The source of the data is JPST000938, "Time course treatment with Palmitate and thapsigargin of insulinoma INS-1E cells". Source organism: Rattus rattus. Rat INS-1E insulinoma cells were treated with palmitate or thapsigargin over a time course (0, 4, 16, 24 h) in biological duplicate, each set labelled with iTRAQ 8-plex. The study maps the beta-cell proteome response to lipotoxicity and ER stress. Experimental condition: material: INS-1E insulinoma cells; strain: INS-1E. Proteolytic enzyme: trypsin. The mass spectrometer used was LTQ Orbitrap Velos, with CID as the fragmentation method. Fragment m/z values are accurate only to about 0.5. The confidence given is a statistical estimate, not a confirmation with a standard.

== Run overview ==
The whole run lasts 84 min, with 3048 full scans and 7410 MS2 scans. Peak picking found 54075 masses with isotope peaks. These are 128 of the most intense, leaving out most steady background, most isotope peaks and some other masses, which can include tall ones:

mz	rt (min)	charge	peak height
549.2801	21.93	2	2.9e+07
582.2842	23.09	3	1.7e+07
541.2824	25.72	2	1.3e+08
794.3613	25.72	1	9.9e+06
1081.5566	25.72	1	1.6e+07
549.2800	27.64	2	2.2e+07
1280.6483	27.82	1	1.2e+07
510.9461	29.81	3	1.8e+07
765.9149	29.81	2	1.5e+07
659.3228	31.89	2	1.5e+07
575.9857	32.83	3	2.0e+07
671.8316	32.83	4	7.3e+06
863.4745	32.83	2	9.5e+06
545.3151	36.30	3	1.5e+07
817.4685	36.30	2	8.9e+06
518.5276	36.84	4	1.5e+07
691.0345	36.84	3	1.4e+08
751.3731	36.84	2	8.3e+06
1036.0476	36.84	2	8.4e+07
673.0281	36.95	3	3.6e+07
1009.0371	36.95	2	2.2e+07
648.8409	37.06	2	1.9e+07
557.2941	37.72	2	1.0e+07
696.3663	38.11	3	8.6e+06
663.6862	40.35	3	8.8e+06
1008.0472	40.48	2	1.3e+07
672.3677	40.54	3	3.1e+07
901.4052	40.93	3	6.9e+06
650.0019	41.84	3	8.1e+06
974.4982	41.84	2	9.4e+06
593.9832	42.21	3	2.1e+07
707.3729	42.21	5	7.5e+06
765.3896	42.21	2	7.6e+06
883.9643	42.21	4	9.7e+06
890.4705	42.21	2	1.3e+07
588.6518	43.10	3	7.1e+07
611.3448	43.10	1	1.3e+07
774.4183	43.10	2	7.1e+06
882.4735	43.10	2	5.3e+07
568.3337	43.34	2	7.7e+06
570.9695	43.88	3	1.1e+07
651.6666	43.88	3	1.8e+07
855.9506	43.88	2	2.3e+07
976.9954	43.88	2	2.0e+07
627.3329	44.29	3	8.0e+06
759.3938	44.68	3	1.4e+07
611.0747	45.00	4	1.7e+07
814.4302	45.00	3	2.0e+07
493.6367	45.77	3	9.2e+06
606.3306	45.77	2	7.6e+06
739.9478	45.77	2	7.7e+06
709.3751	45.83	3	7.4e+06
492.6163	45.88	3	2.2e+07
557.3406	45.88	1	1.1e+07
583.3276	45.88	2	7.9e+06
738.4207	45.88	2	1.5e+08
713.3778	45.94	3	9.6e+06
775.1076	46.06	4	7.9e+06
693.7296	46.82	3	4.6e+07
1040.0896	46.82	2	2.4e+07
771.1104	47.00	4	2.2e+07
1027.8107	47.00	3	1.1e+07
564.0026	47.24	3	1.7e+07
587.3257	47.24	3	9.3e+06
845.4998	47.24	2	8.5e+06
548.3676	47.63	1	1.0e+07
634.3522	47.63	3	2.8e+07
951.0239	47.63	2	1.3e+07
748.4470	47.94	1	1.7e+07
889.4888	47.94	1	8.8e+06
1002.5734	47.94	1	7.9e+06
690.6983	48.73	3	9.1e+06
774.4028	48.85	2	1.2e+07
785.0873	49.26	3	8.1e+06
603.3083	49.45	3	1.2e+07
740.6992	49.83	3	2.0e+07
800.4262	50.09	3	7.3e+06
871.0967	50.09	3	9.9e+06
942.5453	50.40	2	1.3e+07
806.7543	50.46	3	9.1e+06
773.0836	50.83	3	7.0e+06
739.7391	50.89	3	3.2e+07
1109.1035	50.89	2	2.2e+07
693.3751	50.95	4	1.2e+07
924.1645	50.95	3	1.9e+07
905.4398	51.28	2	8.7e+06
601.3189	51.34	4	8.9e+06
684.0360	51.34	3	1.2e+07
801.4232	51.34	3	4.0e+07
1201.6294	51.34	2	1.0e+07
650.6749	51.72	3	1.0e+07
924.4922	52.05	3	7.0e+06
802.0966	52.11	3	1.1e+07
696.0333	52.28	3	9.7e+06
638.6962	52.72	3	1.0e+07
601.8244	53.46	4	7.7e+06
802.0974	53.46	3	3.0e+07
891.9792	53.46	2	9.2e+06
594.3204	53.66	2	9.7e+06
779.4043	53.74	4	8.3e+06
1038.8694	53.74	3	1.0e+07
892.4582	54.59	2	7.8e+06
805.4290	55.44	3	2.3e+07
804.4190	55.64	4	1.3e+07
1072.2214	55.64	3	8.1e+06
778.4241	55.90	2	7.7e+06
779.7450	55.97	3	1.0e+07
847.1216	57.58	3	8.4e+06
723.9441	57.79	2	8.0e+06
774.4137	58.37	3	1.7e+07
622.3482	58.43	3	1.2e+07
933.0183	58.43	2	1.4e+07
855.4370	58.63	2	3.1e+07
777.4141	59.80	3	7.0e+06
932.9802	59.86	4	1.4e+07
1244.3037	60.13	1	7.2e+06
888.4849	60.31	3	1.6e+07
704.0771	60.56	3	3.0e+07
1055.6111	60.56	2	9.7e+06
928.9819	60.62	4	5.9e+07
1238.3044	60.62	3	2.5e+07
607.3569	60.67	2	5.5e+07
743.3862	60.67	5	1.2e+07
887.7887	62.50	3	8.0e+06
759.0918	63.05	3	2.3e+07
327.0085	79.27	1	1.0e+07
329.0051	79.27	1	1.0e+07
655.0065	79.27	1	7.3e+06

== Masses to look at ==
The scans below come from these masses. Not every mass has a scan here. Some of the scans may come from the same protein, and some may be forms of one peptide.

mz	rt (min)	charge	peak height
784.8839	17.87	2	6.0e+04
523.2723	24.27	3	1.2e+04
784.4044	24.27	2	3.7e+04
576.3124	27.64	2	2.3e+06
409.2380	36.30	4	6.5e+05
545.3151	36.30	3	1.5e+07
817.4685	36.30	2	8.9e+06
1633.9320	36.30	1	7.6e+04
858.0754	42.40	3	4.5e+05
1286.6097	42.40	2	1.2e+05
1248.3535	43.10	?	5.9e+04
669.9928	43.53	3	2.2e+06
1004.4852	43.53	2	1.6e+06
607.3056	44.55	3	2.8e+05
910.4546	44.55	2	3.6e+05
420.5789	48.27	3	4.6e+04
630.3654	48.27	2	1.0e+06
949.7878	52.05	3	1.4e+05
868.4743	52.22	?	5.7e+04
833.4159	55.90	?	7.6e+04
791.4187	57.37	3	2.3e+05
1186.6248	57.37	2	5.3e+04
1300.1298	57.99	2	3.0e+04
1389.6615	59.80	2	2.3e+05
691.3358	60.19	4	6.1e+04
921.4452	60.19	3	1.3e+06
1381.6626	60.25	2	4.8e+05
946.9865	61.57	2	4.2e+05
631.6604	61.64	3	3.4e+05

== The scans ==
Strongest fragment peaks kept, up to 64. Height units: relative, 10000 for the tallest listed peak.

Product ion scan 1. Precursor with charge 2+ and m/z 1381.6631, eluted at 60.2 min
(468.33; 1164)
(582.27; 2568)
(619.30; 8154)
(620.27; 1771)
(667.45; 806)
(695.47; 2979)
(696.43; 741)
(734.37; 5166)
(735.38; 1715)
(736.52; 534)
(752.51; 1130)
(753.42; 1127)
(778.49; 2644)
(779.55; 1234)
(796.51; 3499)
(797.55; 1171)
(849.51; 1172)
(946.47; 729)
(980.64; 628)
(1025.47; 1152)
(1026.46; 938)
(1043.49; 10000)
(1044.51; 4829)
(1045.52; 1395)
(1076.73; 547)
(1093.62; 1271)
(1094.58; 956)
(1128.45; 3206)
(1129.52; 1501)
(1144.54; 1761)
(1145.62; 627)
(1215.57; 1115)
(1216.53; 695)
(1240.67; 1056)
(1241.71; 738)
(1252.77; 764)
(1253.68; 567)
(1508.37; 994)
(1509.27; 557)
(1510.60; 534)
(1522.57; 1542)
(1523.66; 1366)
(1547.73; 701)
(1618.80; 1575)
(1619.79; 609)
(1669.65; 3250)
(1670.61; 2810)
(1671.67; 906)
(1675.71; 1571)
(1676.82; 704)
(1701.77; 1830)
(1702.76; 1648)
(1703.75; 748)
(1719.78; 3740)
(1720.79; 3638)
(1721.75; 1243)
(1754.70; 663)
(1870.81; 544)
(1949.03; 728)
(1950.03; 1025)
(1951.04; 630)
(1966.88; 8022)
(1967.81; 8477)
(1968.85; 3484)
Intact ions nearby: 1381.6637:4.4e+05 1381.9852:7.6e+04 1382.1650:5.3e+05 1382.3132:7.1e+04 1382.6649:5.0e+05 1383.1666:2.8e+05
Likeliest peptide: (itraq8)-YNLTPSIFFC(cam)ATPPDDGNLC(cam)R [0.99]
Ions assigned: y5 619.30 | y6 734.37 | y7 849.51 | y8 946.47 | y9 1043.49 | y10 1144.54 | y11 1215.57 | y13 1522.57 | y14 1669.65 | y17 1966.88 | b1 468.33 | b2 582.27 | b3 695.47 | b4 796.51 | b6 980.64 | b7 1093.62 | b8 1240.67 | b10 1547.73 | b11 1618.80 | b12 1719.78 | b4-18 778.49 | b7-17 1076.73 | b12-18 1701.77 | a3 667.45 | y9-18 or y18-18^2+ 1025.47 | y5 isotope 620.27 | b3 isotope 696.43 | y6 isotope 735.38 | b4-18 isotope 779.55 | b4 isotope 797.55 | y9 isotope 1044.51 | b7 isotope 1094.58 | y10 isotope 1145.62 | y11 isotope 1216.53 | b8 isotope 1241.71 | y13 isotope 1523.66 | b11 isotope 1619.79 | y14 isotope 1670.61 | b12-18 isotope 1702.76 | b12 isotope 1720.79 | y17 isotope 1967.81

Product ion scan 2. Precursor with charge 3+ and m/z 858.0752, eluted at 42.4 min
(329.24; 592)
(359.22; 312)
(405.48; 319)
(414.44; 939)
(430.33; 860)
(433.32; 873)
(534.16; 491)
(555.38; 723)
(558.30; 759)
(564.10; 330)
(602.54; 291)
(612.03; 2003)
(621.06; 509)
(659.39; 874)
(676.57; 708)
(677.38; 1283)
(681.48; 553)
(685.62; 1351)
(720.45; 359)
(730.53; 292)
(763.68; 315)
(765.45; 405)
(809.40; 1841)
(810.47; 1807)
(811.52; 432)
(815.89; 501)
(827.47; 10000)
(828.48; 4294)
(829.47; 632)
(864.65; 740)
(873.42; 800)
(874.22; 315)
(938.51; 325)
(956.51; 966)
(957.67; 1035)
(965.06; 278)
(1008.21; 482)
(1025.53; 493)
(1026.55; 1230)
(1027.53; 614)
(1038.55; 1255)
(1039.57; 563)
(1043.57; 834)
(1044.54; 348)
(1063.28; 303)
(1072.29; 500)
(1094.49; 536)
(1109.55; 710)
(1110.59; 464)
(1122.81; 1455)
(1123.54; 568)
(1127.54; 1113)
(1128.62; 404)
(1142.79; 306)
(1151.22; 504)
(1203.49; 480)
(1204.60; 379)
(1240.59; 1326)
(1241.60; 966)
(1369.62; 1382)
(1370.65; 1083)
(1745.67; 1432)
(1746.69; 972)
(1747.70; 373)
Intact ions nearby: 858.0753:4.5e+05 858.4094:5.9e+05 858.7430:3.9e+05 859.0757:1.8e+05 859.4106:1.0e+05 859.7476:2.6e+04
Likeliest peptide: (itraq8)-QTFESETLEC(cam)SEPATQTGPR [0.99]
Ions assigned: y3 329.24 | y4 430.33 | y5 558.30 | y6 659.39 | y7 730.53 | y8 827.47 | y8^2+ 414.44 | y9 956.51 | y10 1043.57 | y11 1203.49 | y11^2+ 602.54 | b1 433.32 | b3 681.48 | b6 1026.55 | b7 1127.54 | b8 1240.59 | b9 1369.62 | b9^2+ 685.62 | b12 1745.67 | b14^2+ 957.67 | b15^2+ 1008.21 | b17^2+ 1122.81 | b18^2+ 1151.22 | y9-18 938.51 | y10-18 1025.53 | b7-18 1109.55 | y8 isotope 828.48 | b6 isotope 1027.53 | y10 isotope 1044.54 | b7 isotope 1128.62 | y11 isotope 1204.60 | b8 isotope 1241.60 | b9 isotope 1370.65 | b12 isotope 1746.69

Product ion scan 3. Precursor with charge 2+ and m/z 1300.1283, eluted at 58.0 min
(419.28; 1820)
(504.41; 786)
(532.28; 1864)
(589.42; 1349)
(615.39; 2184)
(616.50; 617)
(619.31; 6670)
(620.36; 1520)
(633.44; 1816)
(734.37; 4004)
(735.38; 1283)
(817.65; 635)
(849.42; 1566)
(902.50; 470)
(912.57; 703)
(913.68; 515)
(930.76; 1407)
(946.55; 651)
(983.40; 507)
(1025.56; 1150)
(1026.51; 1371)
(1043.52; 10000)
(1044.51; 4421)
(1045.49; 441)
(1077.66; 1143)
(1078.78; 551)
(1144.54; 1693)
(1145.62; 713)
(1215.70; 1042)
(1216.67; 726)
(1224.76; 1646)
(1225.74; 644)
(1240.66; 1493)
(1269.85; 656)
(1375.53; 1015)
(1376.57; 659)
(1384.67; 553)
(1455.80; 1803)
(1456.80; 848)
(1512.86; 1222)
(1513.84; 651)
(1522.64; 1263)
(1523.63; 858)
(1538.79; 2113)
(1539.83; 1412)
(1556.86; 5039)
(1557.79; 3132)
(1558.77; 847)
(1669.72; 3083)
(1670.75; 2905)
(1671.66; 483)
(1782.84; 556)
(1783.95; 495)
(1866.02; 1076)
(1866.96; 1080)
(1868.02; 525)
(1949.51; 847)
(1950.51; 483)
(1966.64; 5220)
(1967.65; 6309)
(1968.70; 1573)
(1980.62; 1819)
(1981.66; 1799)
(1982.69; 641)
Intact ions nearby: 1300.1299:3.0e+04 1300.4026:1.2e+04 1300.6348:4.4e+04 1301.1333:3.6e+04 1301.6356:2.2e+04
Compared with scan 1, the neutral mass is about 163.07 Da lighter. Recurring here: scan 1's y6, y7, y8, y9, y10, y11, y13 and y14. Shifted by that mass: scan 1's b2 to 419.28 (b1 here), b3 to 532.28 (b2 here), b4 to 633.44 (b3 here), b6 to 817.65 (b5 here), b7 to 930.76 (b6 here).
Likeliest peptide: (itraq8)-NLTPSIFFC(cam)ATPPDDGNLC(cam)R [0.99]
Ions assigned: y5 619.31 | y6 734.37 | y7 849.42 | y8 946.55 | y9 1043.52 | y10 1144.54 | y11 1215.70 | y12 1375.53 | y13 1522.64 | y14 1669.72 | y15 1782.84 | b1 419.28 | b2 532.28 | b3 633.44 | b5 817.65 | b6 930.76 | b7 1077.66 | b8 1224.76 | b9 1384.67 | b10 1455.80 | b11 1556.86 | b14 1866.02 | y9-17 1026.51 | b3-18 615.39 | b6-18 912.57 | b11-18 1538.79 | a2 504.41 | a6 902.50 | y9-18 or y18-18^2+ 1025.56 | y5 isotope 620.36 | y6 isotope 735.38 | y9 isotope 1044.51 | b7 isotope 1078.78 | y10 isotope 1145.62 | y11 isotope 1216.67 | b8 isotope 1225.74 | y12 isotope 1376.57 | b10 isotope 1456.80 | y13 isotope 1523.63 | b11 isotope 1557.79 | y14 isotope 1670.75 | y15 isotope 1783.95 | b14 isotope 1866.96

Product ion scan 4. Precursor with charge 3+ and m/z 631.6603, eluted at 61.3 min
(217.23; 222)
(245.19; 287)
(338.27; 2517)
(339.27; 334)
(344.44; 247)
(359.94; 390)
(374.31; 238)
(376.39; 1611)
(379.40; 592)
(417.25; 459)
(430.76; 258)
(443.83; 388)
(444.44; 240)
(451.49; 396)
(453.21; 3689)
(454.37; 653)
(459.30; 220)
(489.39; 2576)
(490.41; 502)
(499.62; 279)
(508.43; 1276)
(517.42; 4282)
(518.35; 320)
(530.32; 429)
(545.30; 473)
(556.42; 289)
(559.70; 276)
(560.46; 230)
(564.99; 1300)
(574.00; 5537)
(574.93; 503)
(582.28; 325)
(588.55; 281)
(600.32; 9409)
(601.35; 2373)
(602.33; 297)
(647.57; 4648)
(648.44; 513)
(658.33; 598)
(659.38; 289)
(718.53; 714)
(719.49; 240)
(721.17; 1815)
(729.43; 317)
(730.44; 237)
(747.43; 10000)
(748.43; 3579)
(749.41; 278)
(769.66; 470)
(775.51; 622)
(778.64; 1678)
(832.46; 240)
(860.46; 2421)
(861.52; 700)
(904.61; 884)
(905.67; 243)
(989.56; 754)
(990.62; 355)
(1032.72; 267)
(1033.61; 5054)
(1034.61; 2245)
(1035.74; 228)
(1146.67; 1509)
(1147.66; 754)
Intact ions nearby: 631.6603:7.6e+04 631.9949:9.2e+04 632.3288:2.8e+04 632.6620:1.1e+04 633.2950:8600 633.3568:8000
Likeliest peptide: (itraq8)-AIQTGEELFFDYR [0.99]
Ions assigned: y2 338.27 | y3 453.21 | y4 600.32 | y5 747.43 | y5^2+ 374.31 | y6 860.46 | y6^2+ 430.76 | y7 989.56 | y9^2+ 588.55 | b1 376.39 | b2 489.39 | b4 718.53 | b5 775.51 | b6 904.61 | b7 1033.61 | b7^2+ 517.42 | b8 1146.67 | b8^2+ 574.00 | b9^2+ 647.57 | b10^2+ 721.17 | b11^2+ 778.64 | y5-18 729.43 | b6-18^2+ 443.83 | b7-18^2+ 508.43 | b8-18^2+ 564.99 | y3 isotope 454.37 | b2 isotope 490.41 | y4 isotope 601.35 | b4 isotope 719.49 | y5 isotope 748.43 | y6 isotope 861.52 | b6 isotope 905.67 | y7 isotope 990.62 | b7 isotope 1034.61 | b8 isotope 1147.66

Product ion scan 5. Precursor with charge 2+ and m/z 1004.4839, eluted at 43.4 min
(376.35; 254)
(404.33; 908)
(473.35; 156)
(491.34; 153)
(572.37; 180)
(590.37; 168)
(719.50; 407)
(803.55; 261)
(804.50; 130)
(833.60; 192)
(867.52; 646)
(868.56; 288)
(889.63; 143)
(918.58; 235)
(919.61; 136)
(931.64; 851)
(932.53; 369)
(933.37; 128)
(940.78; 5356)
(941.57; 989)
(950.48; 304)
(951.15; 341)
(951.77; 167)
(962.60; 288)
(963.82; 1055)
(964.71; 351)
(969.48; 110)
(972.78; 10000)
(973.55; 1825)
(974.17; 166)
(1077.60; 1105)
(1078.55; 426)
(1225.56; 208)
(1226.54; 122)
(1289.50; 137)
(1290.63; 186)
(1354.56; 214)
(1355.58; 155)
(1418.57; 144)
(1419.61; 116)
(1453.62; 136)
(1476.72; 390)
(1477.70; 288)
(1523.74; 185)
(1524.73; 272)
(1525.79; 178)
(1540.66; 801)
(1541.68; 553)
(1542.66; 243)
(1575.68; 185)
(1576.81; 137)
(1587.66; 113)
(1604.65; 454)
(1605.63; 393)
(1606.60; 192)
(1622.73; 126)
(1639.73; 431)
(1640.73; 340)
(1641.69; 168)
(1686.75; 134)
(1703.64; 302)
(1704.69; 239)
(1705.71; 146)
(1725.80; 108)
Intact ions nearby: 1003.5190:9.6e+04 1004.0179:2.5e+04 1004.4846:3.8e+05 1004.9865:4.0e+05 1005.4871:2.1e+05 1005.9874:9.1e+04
Likeliest peptide: (itraq8)-VSVENEDSYM(ox)LVM(ox)R [0.90]
Ions assigned: y7 931.64 | y13 1604.65 | b1 404.33 | b4 719.50 | b6 962.60 | b7 1077.60 | a1 376.35 | y7 isotope 932.53 | b7 isotope 1078.55 | y13 isotope 1605.63

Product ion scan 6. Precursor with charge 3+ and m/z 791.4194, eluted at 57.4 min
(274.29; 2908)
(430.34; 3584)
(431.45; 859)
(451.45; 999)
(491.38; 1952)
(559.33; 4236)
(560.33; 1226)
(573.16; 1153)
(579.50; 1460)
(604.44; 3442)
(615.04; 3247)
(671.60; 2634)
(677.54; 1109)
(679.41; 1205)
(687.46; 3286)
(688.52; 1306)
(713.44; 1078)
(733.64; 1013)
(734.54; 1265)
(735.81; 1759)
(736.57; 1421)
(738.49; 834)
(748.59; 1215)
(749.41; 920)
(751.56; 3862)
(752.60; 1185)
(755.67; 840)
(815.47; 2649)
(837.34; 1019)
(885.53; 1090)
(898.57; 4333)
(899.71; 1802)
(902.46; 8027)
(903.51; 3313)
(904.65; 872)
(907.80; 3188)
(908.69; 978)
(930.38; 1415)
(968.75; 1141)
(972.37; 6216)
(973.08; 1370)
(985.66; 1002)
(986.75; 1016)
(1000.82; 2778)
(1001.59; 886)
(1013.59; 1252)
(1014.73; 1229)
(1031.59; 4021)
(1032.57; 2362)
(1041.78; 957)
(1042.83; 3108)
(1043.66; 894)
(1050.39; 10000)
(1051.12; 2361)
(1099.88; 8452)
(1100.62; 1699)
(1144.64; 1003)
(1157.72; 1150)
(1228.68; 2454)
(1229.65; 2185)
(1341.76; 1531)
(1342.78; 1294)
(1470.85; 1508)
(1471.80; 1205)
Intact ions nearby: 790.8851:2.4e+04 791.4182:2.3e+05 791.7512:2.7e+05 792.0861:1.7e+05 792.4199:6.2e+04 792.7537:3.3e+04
Likeliest peptide: (itraq8)-SVLFFSGDALESQQEGVVR [0.99]
Ions assigned: y2 274.29 | y4 430.34 | y5 559.33 | y6 687.46 | y7 815.47 | y8 902.46 | y9 1031.59 | y10 1144.64 | y10^2+ 573.16 | b2 491.38 | b3 604.44 | b4 751.56 | b5 898.57 | b6 985.66 | b7 1042.83 | b8 1157.72 | b8^2+ 579.50 | b9 1228.68 | b9^2+ 615.04 | b10 1341.76 | b10^2+ 671.60 | b11 1470.85 | b11^2+ 735.81 | b14^2+ 907.80 | b15^2+ 972.37 | b16^2+ 1000.82 | b17^2+ 1050.39 | b18^2+ 1099.88 | y9-18 1013.59 | y4 isotope 431.45 | y5 isotope 560.33 | y6 isotope 688.52 | b4 isotope 752.60 | b5 isotope 899.71 | y8 isotope 903.51 | y9 isotope 1032.57 | b7 isotope 1043.66 | b9 isotope 1229.65 | b10 isotope 1342.78 | b11 isotope 1471.80

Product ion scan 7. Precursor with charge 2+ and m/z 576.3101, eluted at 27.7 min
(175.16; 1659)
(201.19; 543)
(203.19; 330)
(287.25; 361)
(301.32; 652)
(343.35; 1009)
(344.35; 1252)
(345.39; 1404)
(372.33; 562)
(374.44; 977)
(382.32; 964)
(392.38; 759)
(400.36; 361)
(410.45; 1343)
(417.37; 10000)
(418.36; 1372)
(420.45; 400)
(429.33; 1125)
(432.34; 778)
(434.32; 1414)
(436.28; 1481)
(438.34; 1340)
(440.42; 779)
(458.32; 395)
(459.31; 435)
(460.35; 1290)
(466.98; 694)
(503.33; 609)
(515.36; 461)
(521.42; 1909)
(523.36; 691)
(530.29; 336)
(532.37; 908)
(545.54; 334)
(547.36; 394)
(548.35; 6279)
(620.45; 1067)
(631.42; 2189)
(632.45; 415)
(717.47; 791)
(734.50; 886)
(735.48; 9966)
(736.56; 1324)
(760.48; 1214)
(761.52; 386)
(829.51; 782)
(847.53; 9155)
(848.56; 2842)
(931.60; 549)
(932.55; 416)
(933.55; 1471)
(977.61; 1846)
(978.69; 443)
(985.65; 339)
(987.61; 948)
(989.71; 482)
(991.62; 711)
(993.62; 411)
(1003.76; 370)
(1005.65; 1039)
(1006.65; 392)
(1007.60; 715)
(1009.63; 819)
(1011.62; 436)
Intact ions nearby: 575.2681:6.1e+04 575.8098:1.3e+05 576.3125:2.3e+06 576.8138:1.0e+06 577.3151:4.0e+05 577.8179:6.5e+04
Likeliest peptide: (itraq8)-SEVDLER [0.90]
Ions assigned: y1 175.16 | y3 417.37 | y4 532.37 | y5 631.42 | y6 760.48 | b1 392.38 | b2 521.42 | b3 620.45 | b4 735.48 | b5 848.56 | b6 977.61 | y2-17 287.25 | y3-17 400.36 | y4-17 515.36 | b2-18 503.33 | b4-18 717.47 | y3 isotope 418.36 | y5 isotope 632.45 | b4 isotope 736.56 | y6 isotope 761.52 | b6 isotope 978.69

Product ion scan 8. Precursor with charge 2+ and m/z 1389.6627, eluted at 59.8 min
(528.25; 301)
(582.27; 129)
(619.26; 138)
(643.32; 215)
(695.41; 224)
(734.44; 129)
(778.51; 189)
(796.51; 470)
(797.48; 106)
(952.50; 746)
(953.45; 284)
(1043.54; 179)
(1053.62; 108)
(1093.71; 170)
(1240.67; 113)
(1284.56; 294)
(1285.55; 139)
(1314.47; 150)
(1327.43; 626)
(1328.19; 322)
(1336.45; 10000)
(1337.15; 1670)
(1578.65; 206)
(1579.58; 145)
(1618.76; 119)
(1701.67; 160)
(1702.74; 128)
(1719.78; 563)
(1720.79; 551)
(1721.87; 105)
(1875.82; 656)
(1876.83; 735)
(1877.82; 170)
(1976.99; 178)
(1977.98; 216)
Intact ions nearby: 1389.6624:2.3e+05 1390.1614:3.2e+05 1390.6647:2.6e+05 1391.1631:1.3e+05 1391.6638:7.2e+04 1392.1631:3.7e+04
Likeliest peptide: (itraq8)-YNLTPSIFFC(cam)ATP(ox)PDDGNLC(cam)R [0.20]; or (itraq8)-YNLTPSIFFC(cam)ATPP(ox)DDGNLC(cam)R [0.20]
Localization is not certain.
Ions assigned for the leading candidate: y5 619.26 | y6 734.44 | b3 695.41 | b4 796.51 | b8 1240.67 | b11 1618.76 | b12 1719.78 | b4-18 778.51 | a6 952.50 | b4 isotope 797.48 | b12 isotope 1720.79

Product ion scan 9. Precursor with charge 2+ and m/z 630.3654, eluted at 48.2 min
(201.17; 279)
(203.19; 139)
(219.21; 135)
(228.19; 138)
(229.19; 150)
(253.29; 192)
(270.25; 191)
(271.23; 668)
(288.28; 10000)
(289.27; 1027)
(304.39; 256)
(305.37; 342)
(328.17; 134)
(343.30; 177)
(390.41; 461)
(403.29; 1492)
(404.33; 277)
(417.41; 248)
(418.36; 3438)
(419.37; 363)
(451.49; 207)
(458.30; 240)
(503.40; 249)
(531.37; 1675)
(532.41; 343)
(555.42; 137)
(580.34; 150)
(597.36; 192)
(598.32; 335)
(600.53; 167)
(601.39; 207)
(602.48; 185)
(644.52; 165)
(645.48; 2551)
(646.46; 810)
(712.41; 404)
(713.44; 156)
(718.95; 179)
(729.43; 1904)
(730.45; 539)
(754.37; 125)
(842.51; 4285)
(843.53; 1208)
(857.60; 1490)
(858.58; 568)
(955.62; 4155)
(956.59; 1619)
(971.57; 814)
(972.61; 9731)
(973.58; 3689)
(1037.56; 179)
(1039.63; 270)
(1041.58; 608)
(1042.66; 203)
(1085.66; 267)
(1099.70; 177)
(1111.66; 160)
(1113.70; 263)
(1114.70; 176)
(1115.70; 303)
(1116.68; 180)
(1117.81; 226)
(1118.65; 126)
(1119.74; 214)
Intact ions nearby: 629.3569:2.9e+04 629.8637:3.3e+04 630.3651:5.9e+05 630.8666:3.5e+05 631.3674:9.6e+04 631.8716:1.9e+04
Likeliest peptide: (itraq8)-LLNPDDLR [0.98]
Ions assigned: y2 288.28 | y3 403.29 | y6 729.43 | y7 842.51 | b1 418.36 | b2 531.37 | b3 645.48 | b5 857.60 | b6 972.61 | b7 1085.66 | y2-17 271.23 | y5-17 598.32 | y6-17 712.41 | b6-17 955.62 | a1 390.41 | a2 503.40 | y3 isotope 404.33 | b1 isotope 419.37 | b2 isotope 532.41 | b3 isotope 646.46 | y6-17 isotope 713.44 | y6 isotope 730.45 | y7 isotope 843.53 | b5 isotope 858.58 | b6-17 isotope 956.59 | b6 isotope 973.58

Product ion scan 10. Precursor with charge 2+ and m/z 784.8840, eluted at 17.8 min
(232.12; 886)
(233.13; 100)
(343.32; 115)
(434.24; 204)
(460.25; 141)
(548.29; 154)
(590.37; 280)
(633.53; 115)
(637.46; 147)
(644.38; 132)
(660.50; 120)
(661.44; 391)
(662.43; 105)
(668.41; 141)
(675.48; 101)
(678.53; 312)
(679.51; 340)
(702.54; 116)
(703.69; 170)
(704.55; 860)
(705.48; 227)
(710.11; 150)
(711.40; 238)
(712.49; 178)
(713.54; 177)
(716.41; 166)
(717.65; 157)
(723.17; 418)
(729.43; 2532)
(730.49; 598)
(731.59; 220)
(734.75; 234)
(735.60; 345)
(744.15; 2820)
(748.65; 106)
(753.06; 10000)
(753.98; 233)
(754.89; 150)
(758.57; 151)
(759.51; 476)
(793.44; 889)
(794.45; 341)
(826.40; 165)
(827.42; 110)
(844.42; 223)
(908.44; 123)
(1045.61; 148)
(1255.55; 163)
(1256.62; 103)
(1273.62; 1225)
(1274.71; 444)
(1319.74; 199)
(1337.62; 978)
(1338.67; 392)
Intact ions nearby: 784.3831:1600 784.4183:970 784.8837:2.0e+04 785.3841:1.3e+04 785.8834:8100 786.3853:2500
Likeliest peptide: (itraq8)-ERAN(deam)GM(ox)ELDGR [0.80]
Ions assigned: y2 232.12 | y4 460.25 | y7 793.44 | b1 434.24 | b2 590.37 | b3 661.44 | b9 1337.62 | b4-17 759.51 | b3 isotope 662.43 | y7 isotope 794.45 | b9 isotope 1338.67

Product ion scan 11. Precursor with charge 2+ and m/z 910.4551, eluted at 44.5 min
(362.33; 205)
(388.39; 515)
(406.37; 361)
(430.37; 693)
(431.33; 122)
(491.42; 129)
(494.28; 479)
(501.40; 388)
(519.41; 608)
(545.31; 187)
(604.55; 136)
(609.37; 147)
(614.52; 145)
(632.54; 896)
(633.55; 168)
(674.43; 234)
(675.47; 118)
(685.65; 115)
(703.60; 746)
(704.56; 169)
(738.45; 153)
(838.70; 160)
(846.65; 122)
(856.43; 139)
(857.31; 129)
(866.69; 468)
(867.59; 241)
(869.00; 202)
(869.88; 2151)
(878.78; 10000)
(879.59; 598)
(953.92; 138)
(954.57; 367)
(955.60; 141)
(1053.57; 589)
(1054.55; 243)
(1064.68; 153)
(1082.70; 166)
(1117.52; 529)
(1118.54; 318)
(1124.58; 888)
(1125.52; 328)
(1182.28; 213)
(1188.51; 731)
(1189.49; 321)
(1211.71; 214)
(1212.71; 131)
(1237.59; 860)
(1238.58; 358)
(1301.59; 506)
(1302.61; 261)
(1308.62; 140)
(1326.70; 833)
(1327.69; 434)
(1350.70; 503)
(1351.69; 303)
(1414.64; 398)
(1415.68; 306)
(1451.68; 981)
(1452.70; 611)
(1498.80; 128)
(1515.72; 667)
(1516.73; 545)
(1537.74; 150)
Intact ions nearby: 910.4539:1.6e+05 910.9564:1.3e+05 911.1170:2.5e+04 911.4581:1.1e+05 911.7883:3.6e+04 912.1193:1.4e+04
Likeliest peptide: (itraq8)-TILAYSEEDTAM(ox)R [0.99]
Ions assigned: y4 494.28 | y8 954.57 | y9 1117.52 | y10 1188.51 | y11 1301.59 | y12 1414.64 | b1 406.37 | b2 519.41 | b3 632.54 | b4 703.60 | b5 866.69 | b7 1082.70 | b8 1211.71 | b9 1326.70 | b11 1498.80 | b2-18 501.40 | b7-18 1064.68 | a2 491.42 | b3 isotope 633.55 | b4 isotope 704.56 | b5 isotope 867.59 | y8 isotope 955.60 | y9 isotope 1118.54 | y10 isotope 1189.49 | b8 isotope 1212.71 | y11 isotope 1302.61 | b9 isotope 1327.69 | y12 isotope 1415.68

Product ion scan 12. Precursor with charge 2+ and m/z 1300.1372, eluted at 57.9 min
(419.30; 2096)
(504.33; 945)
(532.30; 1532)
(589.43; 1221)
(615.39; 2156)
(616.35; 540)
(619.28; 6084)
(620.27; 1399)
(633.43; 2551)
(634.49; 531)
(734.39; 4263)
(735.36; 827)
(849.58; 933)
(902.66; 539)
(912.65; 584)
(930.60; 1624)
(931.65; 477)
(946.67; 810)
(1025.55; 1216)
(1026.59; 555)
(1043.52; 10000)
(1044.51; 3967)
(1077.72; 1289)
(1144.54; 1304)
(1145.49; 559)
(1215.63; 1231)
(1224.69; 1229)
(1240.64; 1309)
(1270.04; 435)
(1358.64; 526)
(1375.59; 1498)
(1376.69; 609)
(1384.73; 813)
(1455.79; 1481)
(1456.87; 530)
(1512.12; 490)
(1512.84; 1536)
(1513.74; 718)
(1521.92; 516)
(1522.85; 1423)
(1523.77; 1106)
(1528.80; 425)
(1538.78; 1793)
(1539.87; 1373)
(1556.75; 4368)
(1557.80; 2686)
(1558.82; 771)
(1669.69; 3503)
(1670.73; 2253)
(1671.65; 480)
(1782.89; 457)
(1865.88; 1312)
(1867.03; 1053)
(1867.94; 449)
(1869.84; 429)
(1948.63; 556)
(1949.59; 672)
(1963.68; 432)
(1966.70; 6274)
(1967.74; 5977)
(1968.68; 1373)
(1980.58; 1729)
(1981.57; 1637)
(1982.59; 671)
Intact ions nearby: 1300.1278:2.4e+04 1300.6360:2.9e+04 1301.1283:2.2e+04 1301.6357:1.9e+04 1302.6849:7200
The same precursor as scan 3 and at about the same time. Shared peaks include scan 3's y6, y9, y10, y11, y12, y13, y14 and y15.
Likeliest peptide: (itraq8)-NLTPSIFFC(cam)ATPPDDGNLC(cam)R [0.99]
Ions assigned: y5 619.28 | y6 734.39 | y9 1043.52 | y10 1144.54 | y11 1215.63 | y12 1375.59 | y13 1522.85 | y14 1669.69 | y15 1782.89 | y16 1869.84 | y17 1966.70 | b1 419.30 | b2 532.30 | b3 633.43 | b6 930.60 | b7 1077.72 | b8 1224.69 | b9 1384.73 | b10 1455.79 | b11 1556.75 | b14 1865.88 | y12-17 1358.64 | b3-18 615.39 | b6-18 912.65 | b11-18 1538.78 | a2 504.33 | a6 902.66 | a11 1528.80 | y9-18 or y18-18^2+ 1025.55 | y5 isotope 620.27 | b3 isotope 634.49 | y6 isotope 735.36 | b6 isotope 931.65 | y9 isotope 1044.51 | y10 isotope 1145.49 | y12 isotope 1376.69 | b10 isotope 1456.87 | y13 isotope 1523.77 | b11-18 isotope 1539.87 | b11 isotope 1557.80 | y14 isotope 1670.73 | b14 isotope 1867.03 | y17 isotope 1967.74

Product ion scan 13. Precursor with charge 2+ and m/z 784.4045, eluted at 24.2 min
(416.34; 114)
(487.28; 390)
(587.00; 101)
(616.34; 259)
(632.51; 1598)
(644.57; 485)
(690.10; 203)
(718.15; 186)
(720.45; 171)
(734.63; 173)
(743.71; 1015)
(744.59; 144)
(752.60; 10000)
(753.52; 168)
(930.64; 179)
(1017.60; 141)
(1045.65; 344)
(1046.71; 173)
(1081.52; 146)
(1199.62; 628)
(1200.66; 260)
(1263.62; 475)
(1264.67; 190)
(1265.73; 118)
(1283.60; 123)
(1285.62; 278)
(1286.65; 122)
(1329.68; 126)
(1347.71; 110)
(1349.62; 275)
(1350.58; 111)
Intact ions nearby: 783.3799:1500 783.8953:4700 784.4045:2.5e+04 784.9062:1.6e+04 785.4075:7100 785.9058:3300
Likeliest peptide: (ac)-M(ox)DSQK(itraq8)EALQR [0.90]
Ions assigned: y4 487.28 | y5 616.34 | y8 1263.62 | y8^2+ 632.51 | y9^2+ 690.10 | b6 1081.52 | y8 isotope 1264.67

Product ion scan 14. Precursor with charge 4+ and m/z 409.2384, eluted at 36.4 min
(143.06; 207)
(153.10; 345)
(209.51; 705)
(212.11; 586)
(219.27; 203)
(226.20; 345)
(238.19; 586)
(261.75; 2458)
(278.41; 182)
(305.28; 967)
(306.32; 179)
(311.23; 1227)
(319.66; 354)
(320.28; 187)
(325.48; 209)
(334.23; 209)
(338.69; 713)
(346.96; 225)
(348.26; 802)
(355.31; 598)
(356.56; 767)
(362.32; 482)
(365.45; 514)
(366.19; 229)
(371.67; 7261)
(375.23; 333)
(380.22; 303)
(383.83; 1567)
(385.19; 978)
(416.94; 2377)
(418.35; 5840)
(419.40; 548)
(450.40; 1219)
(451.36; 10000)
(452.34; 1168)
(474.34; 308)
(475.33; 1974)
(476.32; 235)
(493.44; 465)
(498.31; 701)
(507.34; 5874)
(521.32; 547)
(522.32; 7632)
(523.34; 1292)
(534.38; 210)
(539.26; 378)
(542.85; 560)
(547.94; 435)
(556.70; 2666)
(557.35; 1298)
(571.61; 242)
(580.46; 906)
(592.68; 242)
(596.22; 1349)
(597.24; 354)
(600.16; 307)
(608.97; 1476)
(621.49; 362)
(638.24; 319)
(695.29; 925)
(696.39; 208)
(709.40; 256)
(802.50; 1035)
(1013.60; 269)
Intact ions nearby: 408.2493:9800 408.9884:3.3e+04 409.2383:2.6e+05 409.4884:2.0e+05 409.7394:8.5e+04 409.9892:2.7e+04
Likeliest peptide: (itraq8)-LGPDDPNVAK(itraq8) [0.99]
Ions assigned: y1 451.36 | y1^2+ 226.20 | y2 522.32 | y2^2+ 261.75 | y3 621.49 | y3^2+ 311.23 | y5^2+ 416.94 | y6^2+ 474.34 | y8^2+ 580.46 | y9^2+ 608.97 | b1 418.35 | b2 475.33 | b5 802.50 | b6^2+ 450.40 | b7 1013.60 | b7^2+ 507.34 | b8^2+ 556.70 | b7-18^2+ 498.31 | b1 isotope 419.40 | y1 isotope 452.34 | b2 isotope 476.32 | y2 isotope 523.34

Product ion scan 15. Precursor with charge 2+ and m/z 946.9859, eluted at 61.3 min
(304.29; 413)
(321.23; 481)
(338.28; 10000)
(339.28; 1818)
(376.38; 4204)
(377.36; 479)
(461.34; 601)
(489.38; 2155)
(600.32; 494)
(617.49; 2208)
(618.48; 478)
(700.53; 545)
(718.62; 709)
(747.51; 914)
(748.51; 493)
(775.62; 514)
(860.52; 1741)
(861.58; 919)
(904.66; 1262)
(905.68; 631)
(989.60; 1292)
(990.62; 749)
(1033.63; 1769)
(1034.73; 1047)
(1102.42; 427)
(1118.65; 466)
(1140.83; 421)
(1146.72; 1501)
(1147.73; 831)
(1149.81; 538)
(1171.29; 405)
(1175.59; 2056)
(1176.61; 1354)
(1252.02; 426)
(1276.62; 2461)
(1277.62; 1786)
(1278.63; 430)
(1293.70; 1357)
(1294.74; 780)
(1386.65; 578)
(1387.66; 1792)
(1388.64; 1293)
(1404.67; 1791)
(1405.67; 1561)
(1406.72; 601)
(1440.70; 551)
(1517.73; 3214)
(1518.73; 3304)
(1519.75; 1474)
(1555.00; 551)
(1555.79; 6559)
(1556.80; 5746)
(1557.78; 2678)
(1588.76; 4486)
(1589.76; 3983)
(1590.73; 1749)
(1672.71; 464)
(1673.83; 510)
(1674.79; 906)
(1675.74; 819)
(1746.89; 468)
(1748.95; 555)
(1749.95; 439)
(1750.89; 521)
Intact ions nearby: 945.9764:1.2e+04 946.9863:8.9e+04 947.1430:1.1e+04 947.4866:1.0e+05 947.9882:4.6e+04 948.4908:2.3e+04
Same neutral mass as scan 4, in a different charge state and at about the same time. Shared peaks include that scan's b5, b6, b7, b8, y2, y4, y6 and y7.
Likeliest peptide: (itraq8)-AIQTGEELFFDYR [0.99]
Ions assigned: y2 338.28 | y4 600.32 | y6 860.52 | y7 989.60 | y9 1175.59 | y10 1276.62 | y11 1404.67 | y12 1517.73 | b1 376.38 | b2 489.38 | b3 617.49 | b4 718.62 | b5 775.62 | b6 904.66 | b7 1033.63 | b8 1146.72 | b9 1293.70 | b10 1440.70 | b11 1555.79 | y2-17 321.23 | y11-18 1386.65 | y11-17 1387.66 | b4-18 700.53 | a2 461.34 | a5 or y5 747.51 | b1 isotope 377.36 | b3 isotope 618.48 | y6 isotope 861.58 | b6 isotope 905.68 | y7 isotope 990.62 | b7 isotope 1034.73 | b8 isotope 1147.73 | y9 isotope 1176.61 | y10 isotope 1277.62 | b9 isotope 1294.74 | y11-17 isotope 1388.64 | y11 isotope 1405.67 | y12 isotope 1518.73 | b11 isotope 1556.80

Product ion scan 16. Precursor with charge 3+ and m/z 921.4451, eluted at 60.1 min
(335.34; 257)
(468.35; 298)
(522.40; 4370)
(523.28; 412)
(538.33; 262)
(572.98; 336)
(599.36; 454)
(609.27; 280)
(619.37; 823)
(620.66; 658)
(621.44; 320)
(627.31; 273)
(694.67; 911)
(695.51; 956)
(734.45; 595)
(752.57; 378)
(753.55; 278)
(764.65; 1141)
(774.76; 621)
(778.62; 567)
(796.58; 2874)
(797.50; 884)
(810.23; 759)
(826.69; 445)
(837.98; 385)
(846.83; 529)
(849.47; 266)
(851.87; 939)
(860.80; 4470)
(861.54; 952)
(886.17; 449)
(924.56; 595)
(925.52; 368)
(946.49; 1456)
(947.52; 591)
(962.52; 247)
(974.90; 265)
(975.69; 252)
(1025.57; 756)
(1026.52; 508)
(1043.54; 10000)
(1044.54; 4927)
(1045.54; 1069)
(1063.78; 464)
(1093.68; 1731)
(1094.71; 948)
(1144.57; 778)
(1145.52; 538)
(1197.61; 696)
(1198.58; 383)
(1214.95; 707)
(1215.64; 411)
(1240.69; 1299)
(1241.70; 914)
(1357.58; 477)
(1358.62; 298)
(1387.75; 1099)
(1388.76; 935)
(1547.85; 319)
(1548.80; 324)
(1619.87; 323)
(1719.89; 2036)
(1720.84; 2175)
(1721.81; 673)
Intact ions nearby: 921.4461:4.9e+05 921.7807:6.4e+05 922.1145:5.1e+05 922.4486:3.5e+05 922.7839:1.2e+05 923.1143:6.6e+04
The same neutral mass as scan 1, in a different charge state and at about the same time. The peaks in common include scan 1's b12, y5, y6, y7, y8, y9, y10 and y11.
Likeliest peptide: (itraq8)-YNLTPSIFFC(cam)ATPPDDGNLC(cam)R [0.99]
Ions assigned: y2 335.34 | y5 619.37 | y6 734.45 | y7 849.47 | y8 946.49 | y9 1043.54 | y9^2+ 522.40 | y10 1144.57 | y10^2+ 572.98 | y11 1215.64 | b1 468.35 | b3 695.51 | b4 796.58 | b7 1093.68 | b8 1240.69 | b9 1387.75 | b9^2+ 694.67 | b10 1547.85 | b11^2+ 810.23 | b12 1719.89 | b12^2+ 860.80 | y11-18 1197.61 | y11-18^2+ 599.36 | y12-18 1357.58 | b6-18 962.52 | b12-18^2+ or b12-17^2+ 851.87 | b4 isotope 797.50 | y8 isotope 947.52 | y9 isotope 1044.54 | b7 isotope 1094.71 | y10 isotope 1145.52 | b8 isotope 1241.70 | b9 isotope 1388.76 | b10 isotope 1548.80 | b12 isotope 1720.84

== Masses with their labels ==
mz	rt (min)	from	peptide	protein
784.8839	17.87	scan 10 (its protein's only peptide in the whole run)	(itraq8)-ERAN(deam)GM(ox)ELDGR (uncertain)	Tra2b, if the peptide is right (rests on one peptide)
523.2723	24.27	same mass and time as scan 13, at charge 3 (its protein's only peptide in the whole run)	(ac)-M(ox)DSQK(itraq8)EALQR	Fsd1l (rests on one peptide)
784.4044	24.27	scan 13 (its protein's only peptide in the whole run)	(ac)-M(ox)DSQK(itraq8)EALQR	Fsd1l (rests on one peptide)
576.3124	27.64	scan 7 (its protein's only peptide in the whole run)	(itraq8)-SEVDLER	Gmpr (rests on one peptide)
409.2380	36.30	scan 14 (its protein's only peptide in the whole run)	(itraq8)-LGPDDPNVAK(itraq8)	Klc1 (rests on one peptide)
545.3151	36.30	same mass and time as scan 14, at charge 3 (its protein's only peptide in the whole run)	(itraq8)-LGPDDPNVAK(itraq8)	Klc1 (rests on one peptide)
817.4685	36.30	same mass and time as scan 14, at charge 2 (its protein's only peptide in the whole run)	(itraq8)-LGPDDPNVAK(itraq8)	Klc1 (rests on one peptide)
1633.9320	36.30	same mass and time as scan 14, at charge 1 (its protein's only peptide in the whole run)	(itraq8)-LGPDDPNVAK(itraq8)	Klc1 (rests on one peptide)
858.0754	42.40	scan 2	(itraq8)-QTFESETLEC(cam)SEPATQTGPR	Dock8
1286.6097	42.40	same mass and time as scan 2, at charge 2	(itraq8)-QTFESETLEC(cam)SEPATQTGPR	Dock8
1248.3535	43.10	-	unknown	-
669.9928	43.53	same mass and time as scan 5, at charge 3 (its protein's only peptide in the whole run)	(itraq8)-VSVENEDSYM(ox)LVM(ox)R	Pip4k2c (rests on one peptide)
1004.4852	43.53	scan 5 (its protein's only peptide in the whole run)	(itraq8)-VSVENEDSYM(ox)LVM(ox)R	Pip4k2c (rests on one peptide)
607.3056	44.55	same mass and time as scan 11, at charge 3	(itraq8)-TILAYSEEDTAM(ox)R	Dock8
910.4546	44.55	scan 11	(itraq8)-TILAYSEEDTAM(ox)R	Dock8
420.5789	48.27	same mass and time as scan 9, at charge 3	(itraq8)-LLNPDDLR	Ankle2
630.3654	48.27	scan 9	(itraq8)-LLNPDDLR	Ankle2
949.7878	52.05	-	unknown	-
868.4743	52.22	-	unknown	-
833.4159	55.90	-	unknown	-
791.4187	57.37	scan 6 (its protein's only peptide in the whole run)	(itraq8)-SVLFFSGDALESQQEGVVR	Nap1l2 (rests on one peptide)
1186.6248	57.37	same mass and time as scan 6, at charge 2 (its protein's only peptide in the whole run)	(itraq8)-SVLFFSGDALESQQEGVVR	Nap1l2 (rests on one peptide)
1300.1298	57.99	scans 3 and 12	(itraq8)-NLTPSIFFC(cam)ATPPDDGNLC(cam)R	Sord
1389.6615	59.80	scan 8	(itraq8)-YNLTPSIFFC(cam)ATP(ox)PDDGNLC(cam)R (only a guess)	Sord, if the peptide is right
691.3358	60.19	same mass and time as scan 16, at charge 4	(itraq8)-YNLTPSIFFC(cam)ATPPDDGNLC(cam)R	Sord
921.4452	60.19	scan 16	(itraq8)-YNLTPSIFFC(cam)ATPPDDGNLC(cam)R	Sord
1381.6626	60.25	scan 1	(itraq8)-YNLTPSIFFC(cam)ATPPDDGNLC(cam)R	Sord
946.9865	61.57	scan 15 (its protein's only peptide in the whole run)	(itraq8)-AIQTGEELFFDYR	Ezh2 (rests on one peptide)
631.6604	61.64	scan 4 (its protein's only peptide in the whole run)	(itraq8)-AIQTGEELFFDYR	Ezh2 (rests on one peptide)

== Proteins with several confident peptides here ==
- Scans 1, 3, 12 and 16: 2 peptides of Sorbitol dehydrogenase (Sord, P27867, Rattus norvegicus). These scans cover residues 111-131 of its 357 residues. Scan 8 may belong here too.
- Scans 2 and 11: 2 peptides of Dedicator of cytokinesis 8 (Dock8, A0A8I6A829, Rattus norvegicus). These scans cover residues 164-183 and 1579-1591 of its 2102 residues.